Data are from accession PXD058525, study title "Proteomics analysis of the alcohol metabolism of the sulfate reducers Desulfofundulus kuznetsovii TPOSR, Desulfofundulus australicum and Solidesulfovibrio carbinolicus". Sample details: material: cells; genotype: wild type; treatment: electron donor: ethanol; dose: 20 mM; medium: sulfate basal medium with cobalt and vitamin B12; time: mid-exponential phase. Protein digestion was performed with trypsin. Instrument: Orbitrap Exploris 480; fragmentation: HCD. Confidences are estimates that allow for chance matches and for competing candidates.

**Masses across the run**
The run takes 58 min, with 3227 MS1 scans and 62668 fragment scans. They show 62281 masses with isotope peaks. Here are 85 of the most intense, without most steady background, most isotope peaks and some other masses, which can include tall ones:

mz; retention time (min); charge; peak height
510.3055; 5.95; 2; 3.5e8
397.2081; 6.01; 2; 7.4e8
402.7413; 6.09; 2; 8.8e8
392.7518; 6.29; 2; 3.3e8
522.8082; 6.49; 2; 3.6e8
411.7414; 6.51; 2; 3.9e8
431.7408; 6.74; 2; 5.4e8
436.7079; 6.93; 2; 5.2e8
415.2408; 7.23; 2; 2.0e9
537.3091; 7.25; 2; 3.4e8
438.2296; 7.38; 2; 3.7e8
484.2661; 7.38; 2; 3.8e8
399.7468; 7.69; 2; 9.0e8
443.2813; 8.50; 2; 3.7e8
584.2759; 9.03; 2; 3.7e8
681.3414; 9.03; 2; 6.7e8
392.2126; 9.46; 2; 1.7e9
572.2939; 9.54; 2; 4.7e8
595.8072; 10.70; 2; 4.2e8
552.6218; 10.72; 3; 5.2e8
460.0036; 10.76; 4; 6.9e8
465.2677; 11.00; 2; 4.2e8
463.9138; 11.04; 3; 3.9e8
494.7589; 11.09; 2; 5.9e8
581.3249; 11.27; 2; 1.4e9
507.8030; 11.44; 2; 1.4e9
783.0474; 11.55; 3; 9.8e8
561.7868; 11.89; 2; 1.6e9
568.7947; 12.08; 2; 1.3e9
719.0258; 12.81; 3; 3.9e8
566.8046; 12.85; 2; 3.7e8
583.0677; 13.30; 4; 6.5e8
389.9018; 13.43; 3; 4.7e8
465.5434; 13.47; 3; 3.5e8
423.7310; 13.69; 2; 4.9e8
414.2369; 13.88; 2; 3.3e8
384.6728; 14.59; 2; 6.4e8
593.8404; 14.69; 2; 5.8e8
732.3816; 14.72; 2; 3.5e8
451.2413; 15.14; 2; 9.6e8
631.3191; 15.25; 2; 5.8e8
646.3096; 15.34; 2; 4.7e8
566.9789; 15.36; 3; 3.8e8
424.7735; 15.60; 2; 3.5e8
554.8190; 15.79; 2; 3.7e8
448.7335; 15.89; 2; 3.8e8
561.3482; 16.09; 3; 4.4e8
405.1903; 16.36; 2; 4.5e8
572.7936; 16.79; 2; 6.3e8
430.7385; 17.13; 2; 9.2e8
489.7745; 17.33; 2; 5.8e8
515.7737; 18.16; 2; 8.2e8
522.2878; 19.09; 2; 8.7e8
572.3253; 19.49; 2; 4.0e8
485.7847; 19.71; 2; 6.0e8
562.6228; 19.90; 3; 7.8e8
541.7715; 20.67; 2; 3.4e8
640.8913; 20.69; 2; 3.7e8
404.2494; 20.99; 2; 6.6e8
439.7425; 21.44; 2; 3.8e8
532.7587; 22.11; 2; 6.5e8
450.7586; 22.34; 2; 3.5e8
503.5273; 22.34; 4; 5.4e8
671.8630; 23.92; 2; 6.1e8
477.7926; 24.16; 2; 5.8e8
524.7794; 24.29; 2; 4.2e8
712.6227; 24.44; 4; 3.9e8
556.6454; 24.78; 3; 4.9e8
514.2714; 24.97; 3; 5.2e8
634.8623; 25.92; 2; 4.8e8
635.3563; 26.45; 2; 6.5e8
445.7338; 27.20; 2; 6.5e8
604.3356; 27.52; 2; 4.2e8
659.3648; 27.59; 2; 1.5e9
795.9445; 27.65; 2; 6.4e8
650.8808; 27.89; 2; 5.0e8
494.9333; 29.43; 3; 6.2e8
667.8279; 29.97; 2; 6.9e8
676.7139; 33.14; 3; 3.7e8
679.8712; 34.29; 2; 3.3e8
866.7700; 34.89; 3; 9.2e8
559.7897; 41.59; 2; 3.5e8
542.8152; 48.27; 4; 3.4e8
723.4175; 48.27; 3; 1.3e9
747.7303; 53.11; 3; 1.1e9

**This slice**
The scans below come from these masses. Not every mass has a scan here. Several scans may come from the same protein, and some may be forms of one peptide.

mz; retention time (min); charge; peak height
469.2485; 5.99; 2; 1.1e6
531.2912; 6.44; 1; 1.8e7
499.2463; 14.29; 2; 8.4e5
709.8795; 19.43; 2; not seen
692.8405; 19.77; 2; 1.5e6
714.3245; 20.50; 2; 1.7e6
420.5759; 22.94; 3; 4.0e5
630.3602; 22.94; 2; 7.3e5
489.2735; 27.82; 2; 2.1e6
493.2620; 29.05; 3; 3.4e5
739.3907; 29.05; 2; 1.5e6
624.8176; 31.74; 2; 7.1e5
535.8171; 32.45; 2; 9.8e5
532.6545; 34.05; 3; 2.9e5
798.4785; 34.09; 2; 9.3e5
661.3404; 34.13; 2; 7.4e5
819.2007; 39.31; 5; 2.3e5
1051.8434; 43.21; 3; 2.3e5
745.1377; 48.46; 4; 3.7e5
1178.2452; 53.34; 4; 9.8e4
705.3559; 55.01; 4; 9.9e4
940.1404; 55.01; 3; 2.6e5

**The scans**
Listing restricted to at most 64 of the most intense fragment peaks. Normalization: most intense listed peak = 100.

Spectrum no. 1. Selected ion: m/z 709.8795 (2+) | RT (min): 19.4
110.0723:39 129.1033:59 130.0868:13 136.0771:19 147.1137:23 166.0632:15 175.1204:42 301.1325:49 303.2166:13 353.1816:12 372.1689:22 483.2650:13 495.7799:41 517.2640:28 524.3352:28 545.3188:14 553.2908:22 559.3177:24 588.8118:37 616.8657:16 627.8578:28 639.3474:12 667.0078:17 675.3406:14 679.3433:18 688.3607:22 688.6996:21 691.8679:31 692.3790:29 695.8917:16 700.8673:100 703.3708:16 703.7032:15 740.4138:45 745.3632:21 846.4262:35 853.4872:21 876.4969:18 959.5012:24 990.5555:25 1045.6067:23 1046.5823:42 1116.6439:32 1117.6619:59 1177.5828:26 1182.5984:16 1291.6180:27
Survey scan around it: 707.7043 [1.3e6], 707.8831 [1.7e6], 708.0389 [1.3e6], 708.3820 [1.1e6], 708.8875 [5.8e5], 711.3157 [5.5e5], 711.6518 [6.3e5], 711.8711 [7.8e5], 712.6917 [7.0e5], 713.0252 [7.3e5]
Best hit: ELADHLTDHVLR
Confidence in the match: 0.99
Not ruled out: none in contention
Matched peaks:
110.0723 39 imm(H)
129.1033 59 unknown
130.0868 13 unknown
136.0771 19 unknown
147.1137 23 unknown
166.0632 15 unknown
175.1204 42 y1
301.1325 49 unknown
303.2166 13 unknown
353.1816 12 unknown
372.1689 22 unknown
483.2650 13 unknown
495.7799 41 y8++
517.2640 28 unknown
524.3352 28 y4
545.3188 14 unknown
553.2908 22 y9++
559.3177 24 unknown
588.8118 37 y10++
616.8657 16 unknown
627.8578 28 unknown
639.3474 12 y5
667.0078 17 unknown
675.3406 14 unknown
679.3433 18 b6
688.3607 22 unknown
688.6996 21 unknown
691.8679 31 unknown
692.3790 29 unknown
695.8917 16 unknown
700.8673 100 parent-H2O++
703.3708 16 unknown
703.7032 15 unknown
740.4138 45 y6
745.3632 21 unknown
846.4262 35 unknown
853.4872 21 y7
876.4969 18 unknown
959.5012 24 unknown
990.5555 25 y8
1045.6067 23 unknown
1046.5823 42 unknown
1116.6439 32 unknown
1117.6619 59 unknown
1177.5828 26 unknown
1182.5984 16 unknown
1291.6180 27 unknown

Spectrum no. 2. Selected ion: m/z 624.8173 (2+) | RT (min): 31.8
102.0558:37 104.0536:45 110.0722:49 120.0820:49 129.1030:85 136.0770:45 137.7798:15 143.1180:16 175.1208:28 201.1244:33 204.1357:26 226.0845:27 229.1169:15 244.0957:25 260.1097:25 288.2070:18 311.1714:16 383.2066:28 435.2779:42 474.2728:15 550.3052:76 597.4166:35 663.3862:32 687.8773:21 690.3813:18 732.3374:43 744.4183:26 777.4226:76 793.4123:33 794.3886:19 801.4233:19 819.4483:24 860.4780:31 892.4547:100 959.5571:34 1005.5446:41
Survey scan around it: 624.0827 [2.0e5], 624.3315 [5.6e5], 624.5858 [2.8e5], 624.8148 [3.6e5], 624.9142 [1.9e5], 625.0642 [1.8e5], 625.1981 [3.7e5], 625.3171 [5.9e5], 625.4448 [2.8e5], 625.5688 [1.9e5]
Best hit: ENLDNIDFLR
Confidence in the match: 0.99
Not ruled out: none in contention
Matched peaks:
102.0558 37 a1
104.0536 45 unknown
110.0722 49 unknown
120.0820 49 imm(F)
129.1030 85 unknown
136.0770 45 unknown
137.7798 15 unknown
143.1180 16 unknown
175.1208 28 y1
201.1244 33 unknown
204.1357 26 unknown
226.0845 27 b2-H2O
229.1169 15 unknown
244.0957 25 b2
260.1097 25 unknown
288.2070 18 y2
311.1714 16 unknown
383.2066 28 unknown
435.2779 42 y3
474.2728 15 unknown
550.3052 76 y4
597.4166 35 unknown
663.3862 32 y5
687.8773 21 unknown
690.3813 18 unknown
732.3374 43 unknown
744.4183 26 unknown
777.4226 76 y6
793.4123 33 unknown
794.3886 19 unknown
801.4233 19 unknown
819.4483 24 unknown
860.4780 31 unknown
892.4547 100 y7
959.5571 34 unknown
1005.5446 41 y8

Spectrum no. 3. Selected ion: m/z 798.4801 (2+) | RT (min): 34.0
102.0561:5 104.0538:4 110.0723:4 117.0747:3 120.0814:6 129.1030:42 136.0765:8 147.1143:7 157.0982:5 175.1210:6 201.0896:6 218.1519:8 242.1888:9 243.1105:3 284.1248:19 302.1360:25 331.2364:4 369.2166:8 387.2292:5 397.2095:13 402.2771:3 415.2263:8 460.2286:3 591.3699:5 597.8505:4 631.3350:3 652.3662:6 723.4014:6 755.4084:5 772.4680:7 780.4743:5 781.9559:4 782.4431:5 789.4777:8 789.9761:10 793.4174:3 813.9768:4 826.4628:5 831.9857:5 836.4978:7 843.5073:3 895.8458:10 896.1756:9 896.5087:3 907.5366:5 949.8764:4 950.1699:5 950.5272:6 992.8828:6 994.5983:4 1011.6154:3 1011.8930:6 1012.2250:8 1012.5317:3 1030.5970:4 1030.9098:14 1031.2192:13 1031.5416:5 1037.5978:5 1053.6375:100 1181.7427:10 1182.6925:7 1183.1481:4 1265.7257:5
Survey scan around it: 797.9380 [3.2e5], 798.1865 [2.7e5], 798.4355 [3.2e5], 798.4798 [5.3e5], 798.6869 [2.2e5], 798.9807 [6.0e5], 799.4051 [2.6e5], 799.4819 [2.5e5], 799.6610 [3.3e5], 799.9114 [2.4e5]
Best hit: EATLKPLAGIAEALAK
Confidence in the match: 0.99
Not ruled out: none in contention
Matched peaks:
102.0561 5 a1
104.0538 4 unknown
110.0723 4 unknown
117.0747 3 unknown
120.0814 6 unknown
129.1030 42 y1-H2O
136.0765 8 unknown
147.1143 7 y1
157.0982 5 unknown
175.1210 6 unknown
201.0896 6 b2
218.1519 8 y2
242.1888 9 int. LK
243.1105 3 unknown
284.1248 19 b3-H2O
302.1360 25 b3
331.2364 4 y3
369.2166 8 unknown
387.2292 5 a4
397.2095 13 b4-H2O
402.2771 3 y4
415.2263 8 b4
460.2286 3 unknown
591.3699 5 y12++
597.8505 4 b12++
631.3350 3 unknown
652.3662 6 unknown
723.4014 6 unknown
755.4084 5 unknown
772.4680 7 y8
780.4743 5 unknown
781.9559 4 unknown
782.4431 5 unknown
789.4777 8 parent-H2O++
789.9761 10 parent-NH3++
793.4174 3 unknown
813.9768 4 unknown
826.4628 5 y9-NH3
831.9857 5 unknown
836.4978 7 unknown
843.5073 3 y9
895.8458 10 unknown
896.1756 9 unknown
896.5087 3 unknown
907.5366 5 unknown
949.8764 4 unknown
950.1699 5 unknown
950.5272 6 unknown
992.8828 6 unknown
994.5983 4 b10
1011.6154 3 unknown
1011.8930 6 unknown
1012.2250 8 unknown
1012.5317 3 unknown
1030.5970 4 unknown
1030.9098 14 unknown
1031.2192 13 unknown
1031.5416 5 unknown
1037.5978 5 unknown
1053.6375 100 y11
1181.7427 10 y12
1182.6925 7 unknown
1183.1481 4 unknown
1265.7257 5 b13

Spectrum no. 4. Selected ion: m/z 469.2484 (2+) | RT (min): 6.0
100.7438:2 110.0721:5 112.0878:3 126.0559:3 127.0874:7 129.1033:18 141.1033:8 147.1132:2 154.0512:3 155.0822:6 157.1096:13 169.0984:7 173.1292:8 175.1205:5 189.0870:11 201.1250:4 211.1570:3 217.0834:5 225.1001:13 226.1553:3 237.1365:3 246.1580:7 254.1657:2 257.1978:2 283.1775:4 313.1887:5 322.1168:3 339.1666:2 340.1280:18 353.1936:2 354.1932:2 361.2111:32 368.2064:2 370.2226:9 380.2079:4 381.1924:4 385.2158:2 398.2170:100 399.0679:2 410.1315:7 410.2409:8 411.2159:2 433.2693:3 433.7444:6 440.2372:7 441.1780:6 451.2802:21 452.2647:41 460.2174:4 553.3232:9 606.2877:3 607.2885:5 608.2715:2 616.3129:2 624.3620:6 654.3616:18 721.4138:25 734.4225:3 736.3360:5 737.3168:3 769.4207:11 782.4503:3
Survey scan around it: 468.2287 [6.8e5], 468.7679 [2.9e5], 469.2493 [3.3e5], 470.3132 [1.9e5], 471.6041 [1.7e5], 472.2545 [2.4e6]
Best hit: SEPALHQR
Confidence in the match: 0.98
Not ruled out: none in contention
Matched peaks:
100.7438 2 unknown
110.0721 5 imm(H)
112.0878 3 imm(R-NH3)
126.0559 3 unknown
127.0874 7 unknown
129.1033 18 unknown
141.1033 8 unknown
147.1132 2 unknown
154.0512 3 unknown
155.0822 6 unknown
157.1096 13 y1-H2O
169.0984 7 unknown
173.1292 8 unknown
175.1205 5 y1
189.0870 11 a2
201.1250 4 unknown
211.1570 3 unknown
217.0834 5 b2
225.1001 13 unknown
226.1553 3 unknown
237.1365 3 unknown
246.1580 7 unknown
254.1657 2 unknown
257.1978 2 unknown
283.1775 4 unknown
313.1887 5 unknown
322.1168 3 unknown
339.1666 2 unknown
340.1280 18 unknown
353.1936 2 unknown
354.1932 2 unknown
361.2111 32 y6++
368.2064 2 unknown
370.2226 9 unknown
380.2079 4 unknown
381.1924 4 unknown
385.2158 2 unknown
398.2170 100 unknown
399.0679 2 unknown
410.1315 7 unknown
410.2409 8 unknown
411.2159 2 unknown
433.2693 3 unknown
433.7444 6 unknown
440.2372 7 y3
441.1780 6 unknown
451.2802 21 unknown
452.2647 41 unknown
460.2174 4 unknown
553.3232 9 y4
606.2877 3 unknown
607.2885 5 unknown
608.2715 2 unknown
616.3129 2 unknown
624.3620 6 y5
654.3616 18 unknown
721.4138 25 y6
734.4225 3 unknown
736.3360 5 unknown
737.3168 3 unknown
769.4207 11 unknown
782.4503 3 unknown

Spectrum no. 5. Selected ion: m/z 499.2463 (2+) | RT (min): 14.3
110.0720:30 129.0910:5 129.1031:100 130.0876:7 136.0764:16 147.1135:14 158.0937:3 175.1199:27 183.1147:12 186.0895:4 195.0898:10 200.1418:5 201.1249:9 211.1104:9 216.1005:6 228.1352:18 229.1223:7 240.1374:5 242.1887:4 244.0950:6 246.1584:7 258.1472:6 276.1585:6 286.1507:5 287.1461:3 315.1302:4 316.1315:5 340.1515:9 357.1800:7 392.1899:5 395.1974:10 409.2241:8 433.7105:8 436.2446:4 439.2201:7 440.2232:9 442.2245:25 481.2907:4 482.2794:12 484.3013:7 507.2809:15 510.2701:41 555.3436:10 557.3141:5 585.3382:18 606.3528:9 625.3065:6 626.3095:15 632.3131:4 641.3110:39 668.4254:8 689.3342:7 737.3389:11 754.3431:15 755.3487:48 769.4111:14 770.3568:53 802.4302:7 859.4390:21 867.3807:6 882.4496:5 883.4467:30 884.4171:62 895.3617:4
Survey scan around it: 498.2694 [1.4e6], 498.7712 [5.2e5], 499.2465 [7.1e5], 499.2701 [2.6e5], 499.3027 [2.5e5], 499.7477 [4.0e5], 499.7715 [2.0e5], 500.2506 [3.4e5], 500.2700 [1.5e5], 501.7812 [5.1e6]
Best hit: LNEMTYAR
Confidence in the match: 0.99
Not ruled out: none in contention
Matched peaks:
110.0720 30 unknown
129.0910 5 unknown
129.1031 100 unknown
130.0876 7 unknown
136.0764 16 imm(Y)
147.1135 14 unknown
158.0937 3 y1-NH3
175.1199 27 y1
183.1147 12 unknown
186.0895 4 unknown
195.0898 10 unknown
200.1418 5 a2
201.1249 9 unknown
211.1104 9 b2-NH3
216.1005 6 unknown
228.1352 18 b2
229.1223 7 unknown
240.1374 5 unknown
242.1887 4 unknown
244.0950 6 unknown
246.1584 7 y2
258.1472 6 unknown
276.1585 6 unknown
286.1507 5 unknown
287.1461 3 unknown
315.1302 4 unknown
316.1315 5 unknown
340.1515 9 b3-NH3
357.1800 7 b3
392.1899 5 unknown
395.1974 10 unknown
409.2241 8 y3
433.7105 8 unknown
436.2446 4 unknown
439.2201 7 unknown
440.2232 9 unknown
442.2245 25 unknown
481.2907 4 unknown
482.2794 12 unknown
484.3013 7 unknown
507.2809 15 unknown
510.2701 41 y4
555.3436 10 unknown
557.3141 5 unknown
585.3382 18 unknown
606.3528 9 unknown
625.3065 6 unknown
626.3095 15 unknown
632.3131 4 unknown
641.3110 39 y5
668.4254 8 unknown
689.3342 7 unknown
737.3389 11 unknown
754.3431 15 unknown
755.3487 48 unknown
769.4111 14 unknown
770.3568 53 y6
802.4302 7 unknown
859.4390 21 unknown
867.3807 6 y7-NH3
882.4496 5 unknown
883.4467 30 unknown
884.4171 62 unknown
895.3617 4 unknown

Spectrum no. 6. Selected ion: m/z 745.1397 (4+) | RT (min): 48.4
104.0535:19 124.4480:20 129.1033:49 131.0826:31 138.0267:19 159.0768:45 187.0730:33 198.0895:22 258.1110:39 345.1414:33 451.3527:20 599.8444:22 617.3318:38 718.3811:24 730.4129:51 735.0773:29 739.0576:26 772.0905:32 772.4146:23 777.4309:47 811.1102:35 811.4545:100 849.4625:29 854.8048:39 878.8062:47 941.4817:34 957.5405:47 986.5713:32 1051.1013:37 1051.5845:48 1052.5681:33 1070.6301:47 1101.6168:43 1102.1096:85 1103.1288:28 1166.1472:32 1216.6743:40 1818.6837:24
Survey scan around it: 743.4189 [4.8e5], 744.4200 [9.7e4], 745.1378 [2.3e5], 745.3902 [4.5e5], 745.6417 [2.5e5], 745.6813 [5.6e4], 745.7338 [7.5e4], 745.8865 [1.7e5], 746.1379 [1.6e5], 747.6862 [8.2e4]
Best hit: ASGEAMTQTMAAMKEIAGKINIIEEIAR
Confidence in the match: 0.90
Not ruled out: none in contention
Matched peaks:
104.0535 19 imm(M)
124.4480 20 unknown
129.1033 49 unknown
131.0826 31 a2
138.0267 19 unknown
159.0768 45 b2
187.0730 33 unknown
198.0895 22 b3-H2O
258.1110 39 int. GEA
345.1414 33 b4
451.3527 20 unknown
599.8444 22 unknown
617.3318 38 y5
718.3811 24 unknown
730.4129 51 y6
735.0773 29 unknown
739.0576 26 unknown
772.0905 32 unknown
772.4146 23 unknown
777.4309 47 y21+++
811.1102 35 y22+++
811.4545 100 unknown
849.4625 29 unknown
854.8048 39 unknown
878.8062 47 unknown
941.4817 34 unknown
957.5405 47 y8
986.5713 32 unknown
1051.1013 37 unknown
1051.5845 48 unknown
1052.5681 33 unknown
1070.6301 47 y9
1101.6168 43 y20++
1102.1096 85 y20++ 13C
1103.1288 28 unknown
1166.1472 32 unknown
1216.6743 40 unknown
1818.6837 24 unknown

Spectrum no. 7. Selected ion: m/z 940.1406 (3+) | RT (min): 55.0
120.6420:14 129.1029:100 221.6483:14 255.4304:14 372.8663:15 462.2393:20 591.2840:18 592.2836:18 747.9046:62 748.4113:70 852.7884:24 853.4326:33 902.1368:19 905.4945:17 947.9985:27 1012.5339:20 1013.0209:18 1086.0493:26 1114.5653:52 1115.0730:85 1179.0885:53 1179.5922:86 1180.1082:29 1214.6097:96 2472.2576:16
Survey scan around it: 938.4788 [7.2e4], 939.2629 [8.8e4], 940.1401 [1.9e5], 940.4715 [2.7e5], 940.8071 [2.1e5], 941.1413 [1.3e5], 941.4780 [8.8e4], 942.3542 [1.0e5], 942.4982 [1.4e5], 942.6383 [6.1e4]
Best hit: DFKAEGFEWVDFRDAEASVLAFLR
Confidence in the match: 0.90
Not ruled out: none in contention
Matched peaks:
120.6420 14 unknown
129.1029 100 unknown
221.6483 14 unknown
255.4304 14 unknown
372.8663 15 unknown
462.2393 20 b4
591.2840 18 b5
592.2836 18 unknown
747.9046 62 y13++
748.4113 70 y13++ 13C
852.7884 24 unknown
853.4326 33 unknown
902.1368 19 unknown
905.4945 17 unknown
947.9985 27 y16++
1012.5339 20 y17++
1013.0209 18 unknown
1086.0493 26 y18++
1114.5653 52 y19++
1115.0730 85 y19++ 13C
1179.0885 53 y20++
1179.5922 86 y20++ 13C
1180.1082 29 unknown
1214.6097 96 y21++
2472.2576 16 unknown

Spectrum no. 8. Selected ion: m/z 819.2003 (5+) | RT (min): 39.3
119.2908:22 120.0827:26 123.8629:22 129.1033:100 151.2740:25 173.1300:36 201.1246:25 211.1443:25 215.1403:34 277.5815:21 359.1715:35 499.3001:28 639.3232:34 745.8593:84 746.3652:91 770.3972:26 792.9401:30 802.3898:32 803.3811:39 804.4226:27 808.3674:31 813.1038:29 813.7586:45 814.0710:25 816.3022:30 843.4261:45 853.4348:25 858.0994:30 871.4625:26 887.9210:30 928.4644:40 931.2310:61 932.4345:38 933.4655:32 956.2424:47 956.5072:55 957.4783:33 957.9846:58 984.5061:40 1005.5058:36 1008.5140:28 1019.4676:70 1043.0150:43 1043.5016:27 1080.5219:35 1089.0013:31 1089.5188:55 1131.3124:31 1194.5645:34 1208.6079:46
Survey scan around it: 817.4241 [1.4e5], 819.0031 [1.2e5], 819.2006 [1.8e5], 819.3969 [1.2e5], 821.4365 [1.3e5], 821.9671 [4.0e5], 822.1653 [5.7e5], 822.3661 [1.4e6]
Best hit: none found

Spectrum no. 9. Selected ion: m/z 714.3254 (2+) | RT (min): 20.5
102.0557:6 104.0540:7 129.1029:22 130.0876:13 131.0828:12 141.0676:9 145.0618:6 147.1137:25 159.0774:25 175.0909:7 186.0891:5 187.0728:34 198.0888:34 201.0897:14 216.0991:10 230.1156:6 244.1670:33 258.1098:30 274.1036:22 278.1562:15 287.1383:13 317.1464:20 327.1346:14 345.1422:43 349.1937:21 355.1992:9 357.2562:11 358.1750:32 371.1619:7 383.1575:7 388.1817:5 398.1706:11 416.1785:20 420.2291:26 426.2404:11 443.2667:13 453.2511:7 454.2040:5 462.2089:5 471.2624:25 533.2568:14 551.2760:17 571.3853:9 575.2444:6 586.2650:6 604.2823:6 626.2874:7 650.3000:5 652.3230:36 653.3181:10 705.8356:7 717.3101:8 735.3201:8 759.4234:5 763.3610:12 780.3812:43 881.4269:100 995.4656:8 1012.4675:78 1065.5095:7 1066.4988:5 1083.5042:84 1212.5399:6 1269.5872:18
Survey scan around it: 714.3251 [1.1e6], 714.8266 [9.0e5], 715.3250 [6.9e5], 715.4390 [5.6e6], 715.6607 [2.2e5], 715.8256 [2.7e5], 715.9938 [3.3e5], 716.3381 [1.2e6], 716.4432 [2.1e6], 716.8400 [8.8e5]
Best hit: ASGEAMTQTMAAMK
Confidence in the match: 0.99
Not ruled out: none in contention
Matched peaks:
102.0557 6 imm(E)
104.0540 7 imm(M)
129.1029 22 y1-H2O
130.0876 13 y1-NH3
131.0828 12 a2
141.0676 9 b2-H2O
145.0618 6 int. SG
147.1137 25 y1
159.0774 25 b2
175.0909 7 unknown
186.0891 5 unknown
187.0728 34 int. GE
198.0888 34 b3-H2O
201.0897 14 int. EA
216.0991 10 b3
230.1156 6 int. TQ
244.1670 33 unknown
258.1098 30 int. GEA
274.1036 22 int. SGE
278.1562 15 y2
287.1383 13 unknown
317.1464 20 a4
327.1346 14 b4-H2O
345.1422 43 b4
349.1937 21 y3
355.1992 9 unknown
357.2562 11 unknown
358.1750 32 unknown
371.1619 7 unknown
383.1575 7 unknown
388.1817 5 a5
398.1706 11 b5-H2O
416.1785 20 b5
420.2291 26 y4
426.2404 11 unknown
443.2667 13 unknown
453.2511 7 unknown
454.2040 5 unknown
462.2089 5 unknown
471.2624 25 unknown
533.2568 14 y10-H2O++
551.2760 17 y5
571.3853 9 unknown
575.2444 6 unknown
586.2650 6 unknown
604.2823 6 unknown
626.2874 7 y12-H2O++
650.3000 5 unknown
652.3230 36 y6
653.3181 10 unknown
705.8356 7 unknown
717.3101 8 unknown
735.3201 8 unknown
759.4234 5 unknown
763.3610 12 y7-NH3
780.3812 43 y7
881.4269 100 y8
995.4656 8 unknown
1012.4675 78 y9
1065.5095 7 y10-H2O
1066.4988 5 unknown
1083.5042 84 y10
1212.5399 6 y11
1269.5872 18 y12

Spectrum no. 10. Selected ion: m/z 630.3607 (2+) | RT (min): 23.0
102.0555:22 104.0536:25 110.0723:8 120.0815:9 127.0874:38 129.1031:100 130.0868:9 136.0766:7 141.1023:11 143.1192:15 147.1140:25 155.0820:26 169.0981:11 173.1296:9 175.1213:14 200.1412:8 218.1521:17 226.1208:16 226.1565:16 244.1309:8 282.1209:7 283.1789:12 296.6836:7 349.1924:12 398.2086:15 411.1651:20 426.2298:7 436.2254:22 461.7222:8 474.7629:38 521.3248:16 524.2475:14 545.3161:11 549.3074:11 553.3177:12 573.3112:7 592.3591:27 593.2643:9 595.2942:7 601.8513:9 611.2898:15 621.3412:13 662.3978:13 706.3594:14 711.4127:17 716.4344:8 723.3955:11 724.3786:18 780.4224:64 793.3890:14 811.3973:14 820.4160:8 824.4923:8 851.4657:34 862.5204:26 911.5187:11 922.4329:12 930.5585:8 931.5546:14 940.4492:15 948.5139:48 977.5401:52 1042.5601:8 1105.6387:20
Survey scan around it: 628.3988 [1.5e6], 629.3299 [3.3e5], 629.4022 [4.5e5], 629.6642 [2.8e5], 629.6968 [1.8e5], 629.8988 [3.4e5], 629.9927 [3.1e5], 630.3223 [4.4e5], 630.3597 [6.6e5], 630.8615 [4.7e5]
Best hit: GPKDSLLISMAK
Confidence in the match: 0.99
Not ruled out: none in contention
Matched peaks:
102.0555 22 unknown
104.0536 25 imm(M)
110.0723 8 unknown
120.0815 9 unknown
127.0874 38 a2
129.1031 100 y1-H2O
130.0868 9 y1-NH3
136.0766 7 unknown
141.1023 11 unknown
143.1192 15 unknown
147.1140 25 y1
155.0820 26 b2
169.0981 11 unknown
173.1296 9 unknown
175.1213 14 unknown
200.1412 8 y2-H2O
218.1521 17 y2
226.1208 16 unknown
226.1565 16 unknown
244.1309 8 unknown
282.1209 7 unknown
283.1789 12 b3
296.6836 7 unknown
349.1924 12 y3
398.2086 15 b4
411.1651 20 unknown
426.2298 7 unknown
436.2254 22 y4
461.7222 8 unknown
474.7629 38 unknown
521.3248 16 unknown
524.2475 14 unknown
545.3161 11 unknown
549.3074 11 y5
553.3177 12 y10++
573.3112 7 unknown
592.3591 27 unknown
593.2643 9 unknown
595.2942 7 unknown
601.8513 9 y11++
611.2898 15 unknown
621.3412 13 parent-H2O++
662.3978 13 y6
706.3594 14 unknown
711.4127 17 b7
716.4344 8 unknown
723.3955 11 unknown
724.3786 18 unknown
780.4224 64 unknown
793.3890 14 unknown
811.3973 14 unknown
820.4160 8 unknown
824.4923 8 b8
851.4657 34 unknown
862.5204 26 y8
911.5187 11 b9
922.4329 12 unknown
930.5585 8 unknown
931.5546 14 unknown
940.4492 15 unknown
948.5139 48 unknown
977.5401 52 y9
1042.5601 8 b10
1105.6387 20 y10
Probably co-isolated: GSHELSLSEPAGMAAFRK (3+), giving b3 282.12, b4 411.17, y4 521.32, b5 524.25, y5 592.36, y7 780.42, b8 811.40, y8 851.47, b9 940.45, y9 948.51

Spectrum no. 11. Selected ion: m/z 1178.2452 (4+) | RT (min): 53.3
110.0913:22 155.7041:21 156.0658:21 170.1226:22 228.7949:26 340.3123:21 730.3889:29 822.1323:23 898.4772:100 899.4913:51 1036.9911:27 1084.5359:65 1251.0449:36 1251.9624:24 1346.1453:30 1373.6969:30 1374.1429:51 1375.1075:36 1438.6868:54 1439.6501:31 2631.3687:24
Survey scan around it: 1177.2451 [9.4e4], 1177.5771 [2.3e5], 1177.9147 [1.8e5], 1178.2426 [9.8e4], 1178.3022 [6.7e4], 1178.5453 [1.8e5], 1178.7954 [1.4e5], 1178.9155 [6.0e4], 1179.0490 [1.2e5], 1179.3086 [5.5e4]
Best hit: no reliable match

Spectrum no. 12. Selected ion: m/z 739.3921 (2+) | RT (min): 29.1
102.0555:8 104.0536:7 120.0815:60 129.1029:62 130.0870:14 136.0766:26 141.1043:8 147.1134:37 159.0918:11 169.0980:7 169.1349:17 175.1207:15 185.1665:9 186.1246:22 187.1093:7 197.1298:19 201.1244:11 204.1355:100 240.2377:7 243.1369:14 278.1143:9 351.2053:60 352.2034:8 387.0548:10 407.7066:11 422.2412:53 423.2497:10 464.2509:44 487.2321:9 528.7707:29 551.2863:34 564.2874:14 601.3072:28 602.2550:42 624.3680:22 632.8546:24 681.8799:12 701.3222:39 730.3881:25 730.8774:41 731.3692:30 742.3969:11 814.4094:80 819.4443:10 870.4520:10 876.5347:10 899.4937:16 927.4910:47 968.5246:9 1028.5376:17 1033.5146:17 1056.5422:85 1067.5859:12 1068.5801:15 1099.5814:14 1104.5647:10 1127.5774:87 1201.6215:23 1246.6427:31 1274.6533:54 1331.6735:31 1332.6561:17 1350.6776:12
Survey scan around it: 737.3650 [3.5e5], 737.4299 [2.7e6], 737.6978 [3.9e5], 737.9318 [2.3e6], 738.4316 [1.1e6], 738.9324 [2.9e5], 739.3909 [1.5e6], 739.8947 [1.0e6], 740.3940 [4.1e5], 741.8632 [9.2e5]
Best hit: RSENDVLLEAFGK
Confidence in the match: 0.99
Not ruled out: none in contention
Matched peaks:
102.0555 8 imm(E)
104.0536 7 unknown
120.0815 60 imm(F)
129.1029 62 y1-H2O
130.0870 14 y1-NH3
136.0766 26 unknown
141.1043 8 unknown
147.1134 37 y1
159.0918 11 unknown
169.0980 7 unknown
169.1349 17 unknown
175.1207 15 unknown
185.1665 9 unknown
186.1246 22 y2-H2O
187.1093 7 y2-NH3
197.1298 19 unknown
201.1244 11 unknown
204.1355 100 y2
240.2377 7 unknown
243.1369 14 int. LE
278.1143 9 unknown
351.2053 60 y3
352.2034 8 unknown
387.0548 10 unknown
407.7066 11 b7++
422.2412 53 y4
423.2497 10 unknown
464.2509 44 b8++
487.2321 9 b4
528.7707 29 b9++
551.2863 34 y5
564.2874 14 b10++
601.3072 28 unknown
602.2550 42 b5
624.3680 22 unknown
632.8546 24 unknown
681.8799 12 unknown
701.3222 39 b6
730.3881 25 parent-H2O++
730.8774 41 parent-NH3++
731.3692 30 unknown
742.3969 11 unknown
814.4094 80 b7
819.4443 10 unknown
870.4520 10 unknown
876.5347 10 y8
899.4937 16 a8
927.4910 47 b8
968.5246 9 unknown
1028.5376 17 a9
1033.5146 17 unknown
1056.5422 85 b9
1067.5859 12 unknown
1068.5801 15 unknown
1099.5814 14 a10
1104.5647 10 unknown
1127.5774 87 b10
1201.6215 23 unknown
1246.6427 31 a11
1274.6533 54 b11
1331.6735 31 b12
1332.6561 17 unknown
1350.6776 12 unknown

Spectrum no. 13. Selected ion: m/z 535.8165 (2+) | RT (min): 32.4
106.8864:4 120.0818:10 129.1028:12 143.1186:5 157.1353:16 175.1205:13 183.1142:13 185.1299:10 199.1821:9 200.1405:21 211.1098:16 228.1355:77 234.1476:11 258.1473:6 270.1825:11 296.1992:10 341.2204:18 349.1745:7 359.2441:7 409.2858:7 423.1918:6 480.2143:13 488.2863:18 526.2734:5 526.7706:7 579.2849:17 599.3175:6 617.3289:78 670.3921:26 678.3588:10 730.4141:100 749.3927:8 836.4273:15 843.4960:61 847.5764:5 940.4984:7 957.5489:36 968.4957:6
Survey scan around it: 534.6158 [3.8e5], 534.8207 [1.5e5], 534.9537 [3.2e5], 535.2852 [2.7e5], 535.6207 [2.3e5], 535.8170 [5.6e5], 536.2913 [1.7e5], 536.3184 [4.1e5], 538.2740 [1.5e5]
Compared with scan 6, this peptide measures about 1906.91 Da lighter. The peaks in common include scan 6's y5, y6 and y8.
Best hit: INIIEEIAR
Confidence in the match: 0.99
Not ruled out: none in contention
Matched peaks:
106.8864 4 unknown
120.0818 10 unknown
129.1028 12 unknown
143.1186 5 unknown
157.1353 16 int. IA-CO
175.1205 13 y1
183.1142 13 unknown
185.1299 10 int. IA
199.1821 9 unknown
200.1405 21 a2
211.1098 16 b2-NH3
228.1355 77 b2
234.1476 11 unknown
258.1473 6 unknown
270.1825 11 unknown
296.1992 10 unknown
341.2204 18 b3
349.1745 7 unknown
359.2441 7 y3
409.2858 7 unknown
423.1918 6 unknown
480.2143 13 unknown
488.2863 18 y4
526.2734 5 unknown
526.7706 7 unknown
579.2849 17 unknown
599.3175 6 y5-H2O
617.3289 78 y5
670.3921 26 unknown
678.3588 10 unknown
730.4141 100 y6
749.3927 8 unknown
836.4273 15 unknown
843.4960 61 y7
847.5764 5 unknown
940.4984 7 unknown
957.5489 36 y8
968.4957 6 unknown

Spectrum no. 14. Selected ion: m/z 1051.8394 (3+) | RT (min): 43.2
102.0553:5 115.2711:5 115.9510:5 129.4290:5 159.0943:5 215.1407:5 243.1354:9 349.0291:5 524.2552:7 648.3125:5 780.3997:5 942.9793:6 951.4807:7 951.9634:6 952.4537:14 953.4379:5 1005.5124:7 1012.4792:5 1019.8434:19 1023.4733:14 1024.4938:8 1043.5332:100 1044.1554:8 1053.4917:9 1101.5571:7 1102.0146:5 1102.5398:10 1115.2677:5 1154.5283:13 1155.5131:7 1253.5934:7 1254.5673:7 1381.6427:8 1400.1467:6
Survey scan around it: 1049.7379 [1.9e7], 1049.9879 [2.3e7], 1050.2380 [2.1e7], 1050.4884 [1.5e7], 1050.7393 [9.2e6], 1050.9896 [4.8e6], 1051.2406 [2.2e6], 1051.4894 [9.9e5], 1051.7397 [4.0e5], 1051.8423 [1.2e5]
Best hit: ELLNSDARPYGGSGLGNAGAVMAEAVESFDR
Confidence in the match: 0.60
Not ruled out: none in contention
Matched peaks:
102.0553 5 a1
115.2711 5 unknown
115.9510 5 unknown
129.4290 5 unknown
159.0943 5 unknown
215.1407 5 a2
243.1354 9 b2
349.0291 5 unknown
524.2552 7 y4
648.3125 5 unknown
780.3997 5 unknown
942.9793 6 unknown
951.4807 7 unknown
951.9634 6 unknown
952.4537 14 y8
953.4379 5 unknown
1005.5124 7 unknown
1012.4792 5 unknown
1019.8434 19 unknown
1023.4733 14 y9
1024.4938 8 unknown
1043.5332 100 unknown
1044.1554 8 unknown
1053.4917 9 unknown
1101.5571 7 b23++
1102.0146 5 unknown
1102.5398 10 unknown
1115.2677 5 unknown
1154.5283 13 y10
1155.5131 7 unknown
1253.5934 7 y11
1254.5673 7 unknown
1381.6427 8 y13
1400.1467 6 unknown

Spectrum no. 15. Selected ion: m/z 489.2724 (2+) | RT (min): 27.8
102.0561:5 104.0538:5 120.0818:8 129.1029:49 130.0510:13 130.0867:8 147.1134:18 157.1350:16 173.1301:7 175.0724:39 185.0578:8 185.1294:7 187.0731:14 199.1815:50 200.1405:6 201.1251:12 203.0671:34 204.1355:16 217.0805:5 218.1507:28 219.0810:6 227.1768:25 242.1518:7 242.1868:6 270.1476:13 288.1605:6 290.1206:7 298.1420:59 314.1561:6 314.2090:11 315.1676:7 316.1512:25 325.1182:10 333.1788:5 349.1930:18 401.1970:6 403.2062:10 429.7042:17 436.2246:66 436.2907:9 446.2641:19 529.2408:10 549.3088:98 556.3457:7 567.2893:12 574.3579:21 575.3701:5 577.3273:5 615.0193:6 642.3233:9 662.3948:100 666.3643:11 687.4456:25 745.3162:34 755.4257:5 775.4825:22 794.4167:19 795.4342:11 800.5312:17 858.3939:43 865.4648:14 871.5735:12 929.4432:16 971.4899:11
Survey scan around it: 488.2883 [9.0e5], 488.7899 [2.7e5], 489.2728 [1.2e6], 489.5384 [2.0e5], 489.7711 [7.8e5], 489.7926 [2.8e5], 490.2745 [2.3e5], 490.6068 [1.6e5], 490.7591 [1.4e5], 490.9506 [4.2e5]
Against scan 10, this peptide measures about 282.18 Da lighter. The peaks in common include scan 10's y1, y2, y3, y4, y5 and y6.
Best hit: DSLLISMAK
Confidence in the match: 0.99
Not ruled out: none in contention
Matched peaks:
102.0561 5 unknown
104.0538 5 imm(M)
120.0818 8 unknown
129.1029 49 y1-H2O
130.0510 13 unknown
130.0867 8 y1-NH3
147.1134 18 y1
157.1350 16 unknown
173.1301 7 unknown
175.0724 39 a2
185.0578 8 b2-H2O
185.1294 7 unknown
187.0731 14 unknown
199.1815 50 unknown
200.1405 6 y2-H2O
201.1251 12 y2-NH3
203.0671 34 b2
204.1355 16 unknown
217.0805 5 unknown
218.1507 28 y2
219.0810 6 int. SM
227.1768 25 unknown
242.1518 7 unknown
242.1868 6 unknown
270.1476 13 unknown
288.1605 6 unknown
290.1206 7 int. SMA
298.1420 59 b3-H2O
314.1561 6 unknown
314.2090 11 int. SLL
315.1676 7 unknown
316.1512 25 b3
325.1182 10 unknown
333.1788 5 unknown
349.1930 18 y3
401.1970 6 unknown
403.2062 10 unknown
429.7042 17 unknown
436.2246 66 y4
436.2907 9 unknown
446.2641 19 unknown
529.2408 10 unknown
549.3088 98 y5
556.3457 7 unknown
567.2893 12 unknown
574.3579 21 unknown
575.3701 5 unknown
577.3273 5 unknown
615.0193 6 unknown
642.3233 9 unknown
662.3948 100 y6
666.3643 11 unknown
687.4456 25 unknown
745.3162 34 unknown
755.4257 5 unknown
775.4825 22 y7
794.4167 19 unknown
795.4342 11 unknown
800.5312 17 unknown
858.3939 43 unknown
865.4648 14 unknown
871.5735 12 unknown
929.4432 16 unknown
971.4899 11 unknown
Probably co-isolated: IIGRDAETDLALLKIEGK (4+), giving y2 204.14, b2 227.18, y3 333.18, y4 446.26, y5 574.36, y6 687.45, y7 800.53, b9 971.49

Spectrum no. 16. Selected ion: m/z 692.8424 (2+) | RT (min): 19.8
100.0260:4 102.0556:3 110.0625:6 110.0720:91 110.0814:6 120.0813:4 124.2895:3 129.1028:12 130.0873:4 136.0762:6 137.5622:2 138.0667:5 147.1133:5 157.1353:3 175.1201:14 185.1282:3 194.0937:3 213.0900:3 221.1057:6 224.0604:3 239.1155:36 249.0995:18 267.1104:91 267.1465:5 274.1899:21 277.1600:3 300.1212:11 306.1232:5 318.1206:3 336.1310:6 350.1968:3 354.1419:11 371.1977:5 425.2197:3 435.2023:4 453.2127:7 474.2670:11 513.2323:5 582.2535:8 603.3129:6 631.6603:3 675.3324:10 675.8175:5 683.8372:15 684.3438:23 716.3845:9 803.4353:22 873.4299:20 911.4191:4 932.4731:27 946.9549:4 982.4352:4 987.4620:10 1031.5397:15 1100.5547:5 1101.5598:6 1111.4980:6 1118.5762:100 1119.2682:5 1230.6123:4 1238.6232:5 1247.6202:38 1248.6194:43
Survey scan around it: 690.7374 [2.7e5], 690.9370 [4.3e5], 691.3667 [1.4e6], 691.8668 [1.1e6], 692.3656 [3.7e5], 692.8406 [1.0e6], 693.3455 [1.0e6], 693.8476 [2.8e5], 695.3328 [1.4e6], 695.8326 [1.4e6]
Best hit: HESVESLEAEVR
Confidence in the match: 0.99
Not ruled out: none in contention
Matched peaks:
100.0260 4 unknown
102.0556 3 imm(E)
110.0625 6 unknown
110.0720 91 imm(H)
110.0814 6 unknown
120.0813 4 unknown
124.2895 3 unknown
129.1028 12 unknown
130.0873 4 unknown
136.0762 6 unknown
137.5622 2 unknown
138.0667 5 unknown
147.1133 5 unknown
157.1353 3 unknown
175.1201 14 y1
185.1282 3 unknown
194.0937 3 unknown
213.0900 3 unknown
221.1057 6 unknown
224.0604 3 unknown
239.1155 36 a2
249.0995 18 b2-H2O
267.1104 91 b2
267.1465 5 unknown
274.1899 21 y2
277.1600 3 unknown
300.1212 11 unknown
306.1232 5 unknown
318.1206 3 unknown
336.1310 6 b3-H2O
350.1968 3 unknown
354.1419 11 b3
371.1977 5 unknown
425.2197 3 a4
435.2023 4 b4-H2O
453.2127 7 b4
474.2670 11 y4
513.2323 5 unknown
582.2535 8 b5
603.3129 6 y5
631.6603 3 unknown
675.3324 10 unknown
675.8175 5 unknown
683.8372 15 parent-H2O++
684.3438 23 parent-H2O++ 13C
716.3845 9 y6
803.4353 22 y7
873.4299 20 unknown
911.4191 4 b8
932.4731 27 y8
946.9549 4 unknown
982.4352 4 b9
987.4620 10 unknown
1031.5397 15 y9
1100.5547 5 y10-H2O
1101.5598 6 y10-NH3
1111.4980 6 b10
1118.5762 100 y10
1119.2682 5 unknown
1230.6123 4 y11-NH3
1238.6232 5 unknown
1247.6202 38 y11
1248.6194 43 y11 13C

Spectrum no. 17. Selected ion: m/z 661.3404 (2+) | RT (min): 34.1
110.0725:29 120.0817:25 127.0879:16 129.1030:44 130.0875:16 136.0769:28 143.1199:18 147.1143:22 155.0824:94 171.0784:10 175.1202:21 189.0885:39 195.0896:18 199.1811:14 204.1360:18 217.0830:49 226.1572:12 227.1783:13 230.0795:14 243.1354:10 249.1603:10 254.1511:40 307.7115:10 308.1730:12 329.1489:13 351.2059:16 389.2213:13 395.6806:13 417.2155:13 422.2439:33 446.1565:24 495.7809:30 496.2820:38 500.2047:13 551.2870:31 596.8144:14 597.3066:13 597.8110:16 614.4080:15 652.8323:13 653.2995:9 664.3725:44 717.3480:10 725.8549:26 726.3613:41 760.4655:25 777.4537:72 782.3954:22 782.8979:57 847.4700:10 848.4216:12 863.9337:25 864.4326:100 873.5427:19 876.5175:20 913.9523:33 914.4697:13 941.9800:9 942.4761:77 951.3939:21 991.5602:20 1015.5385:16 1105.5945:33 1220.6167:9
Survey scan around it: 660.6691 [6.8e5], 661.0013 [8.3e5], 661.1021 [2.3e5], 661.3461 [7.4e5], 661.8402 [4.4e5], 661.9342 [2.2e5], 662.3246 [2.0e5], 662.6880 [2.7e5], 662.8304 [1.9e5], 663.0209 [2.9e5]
Against scan 12, this peptide measures about 156.10 Da lighter. The peaks in common include that scan's y1, y2, y3, y4, y5 and y8. Shifted by that mass: scan 12's b5 to 446.16 (b4 here).
Best hit: SENDVLLEAFGK
Confidence in the match: 0.99
Not ruled out: none in contention
Matched peaks:
110.0725 29 unknown
120.0817 25 imm(F)
127.0879 16 unknown
129.1030 44 y1-H2O
130.0875 16 y1-NH3
136.0769 28 unknown
143.1199 18 unknown
147.1143 22 y1
155.0824 94 unknown
171.0784 10 unknown
175.1202 21 unknown
189.0885 39 a2
195.0896 18 unknown
199.1811 14 unknown
204.1360 18 y2
217.0830 49 b2
226.1572 12 unknown
227.1783 13 unknown
230.0795 14 unknown
243.1354 10 unknown
249.1603 10 unknown
254.1511 40 unknown
307.7115 10 unknown
308.1730 12 unknown
329.1489 13 int. NDV
351.2059 16 y3
389.2213 13 unknown
395.6806 13 unknown
417.2155 13 unknown
422.2439 33 y4
446.1565 24 b4
495.7809 30 unknown
496.2820 38 y9++
500.2047 13 unknown
551.2870 31 y5
596.8144 14 unknown
597.3066 13 unknown
597.8110 16 unknown
614.4080 15 unknown
652.8323 13 parent-NH3++
653.2995 9 unknown
664.3725 44 y6
717.3480 10 unknown
725.8549 26 unknown
726.3613 41 unknown
760.4655 25 unknown
777.4537 72 y7
782.3954 22 unknown
782.8979 57 unknown
847.4700 10 unknown
848.4216 12 unknown
863.9337 25 unknown
864.4326 100 unknown
873.5427 19 unknown
876.5175 20 y8
913.9523 33 unknown
914.4697 13 unknown
941.9800 9 unknown
942.4761 77 unknown
951.3939 21 unknown
991.5602 20 y9
1015.5385 16 unknown
1105.5945 33 y10
1220.6167 9 unknown

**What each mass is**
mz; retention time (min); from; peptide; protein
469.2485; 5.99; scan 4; SEPALHQR; glgB
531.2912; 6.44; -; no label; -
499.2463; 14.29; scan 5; LNEMTYAR; glgB
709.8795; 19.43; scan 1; ELADHLTDHVLR; glgB
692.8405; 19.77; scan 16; HESVESLEAEVR; Methyl-accepting chemotaxis protein (A0A4P6HHR0)
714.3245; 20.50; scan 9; ASGEAMTQTMAAMK; Methyl-accepting chemotaxis protein (A0A4P6HHR0)
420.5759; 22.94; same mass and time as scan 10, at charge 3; GPKDSLLISMAK; Methyl-accepting chemotaxis protein (A0A4P6HHR0)
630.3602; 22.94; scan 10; GPKDSLLISMAK; Methyl-accepting chemotaxis protein (A0A4P6HHR0)
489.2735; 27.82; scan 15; DSLLISMAK; Methyl-accepting chemotaxis protein (A0A4P6HHR0)
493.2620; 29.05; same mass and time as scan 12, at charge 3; RSENDVLLEAFGK; Methyl-accepting chemotaxis protein (A0A4P6HHR0)
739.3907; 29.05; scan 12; RSENDVLLEAFGK; Methyl-accepting chemotaxis protein (A0A4P6HHR0)
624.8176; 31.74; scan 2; ENLDNIDFLR; glgB
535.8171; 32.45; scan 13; INIIEEIAR; Methyl-accepting chemotaxis protein (A0A4P6HHR0)
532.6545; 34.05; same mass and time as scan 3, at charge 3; EATLKPLAGIAEALAK; Methyl-accepting chemotaxis protein (A0A4P6HHR0)
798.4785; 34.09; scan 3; EATLKPLAGIAEALAK; Methyl-accepting chemotaxis protein (A0A4P6HHR0)
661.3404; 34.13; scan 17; SENDVLLEAFGK; Methyl-accepting chemotaxis protein (A0A4P6HHR0)
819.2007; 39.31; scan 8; no label; -
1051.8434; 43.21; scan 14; ELLNSDARPYGGSGLGNAGAVMAEAVESFDR (uncertain); glgB, if the peptide is right
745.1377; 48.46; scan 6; ASGEAMTQTMAAMKEIAGKINIIEEIAR; Methyl-accepting chemotaxis protein (A0A4P6HHR0)
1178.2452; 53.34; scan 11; no label; -
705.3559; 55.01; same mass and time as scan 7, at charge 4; DFKAEGFEWVDFRDAEASVLAFLR; glgB
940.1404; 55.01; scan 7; DFKAEGFEWVDFRDAEASVLAFLR; glgB

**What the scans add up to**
- Scans 1, 2, 4, 5 and 7: 5 peptides of 1,4-alpha-glucan branching enzyme GlgB (glgB, A0A4P6HXL1, Solidesulfovibrio carbinolicus). These scans cover residues 182-193, 346-355, 357-364 and 525-556 of its 640 residues. Scan 14 may belong here too.
- Scans 3, 6, 9, 10, 12, 13, 15, 16 and 17: 9 peptides of Methyl-accepting chemotaxis protein (C3Y92_00965, A0A4P6HHR0, Solidesulfovibrio carbinolicus). These scans cover residues 142-153, 164-179, 289-300, 327-339 and 420-447 of its 633 residues.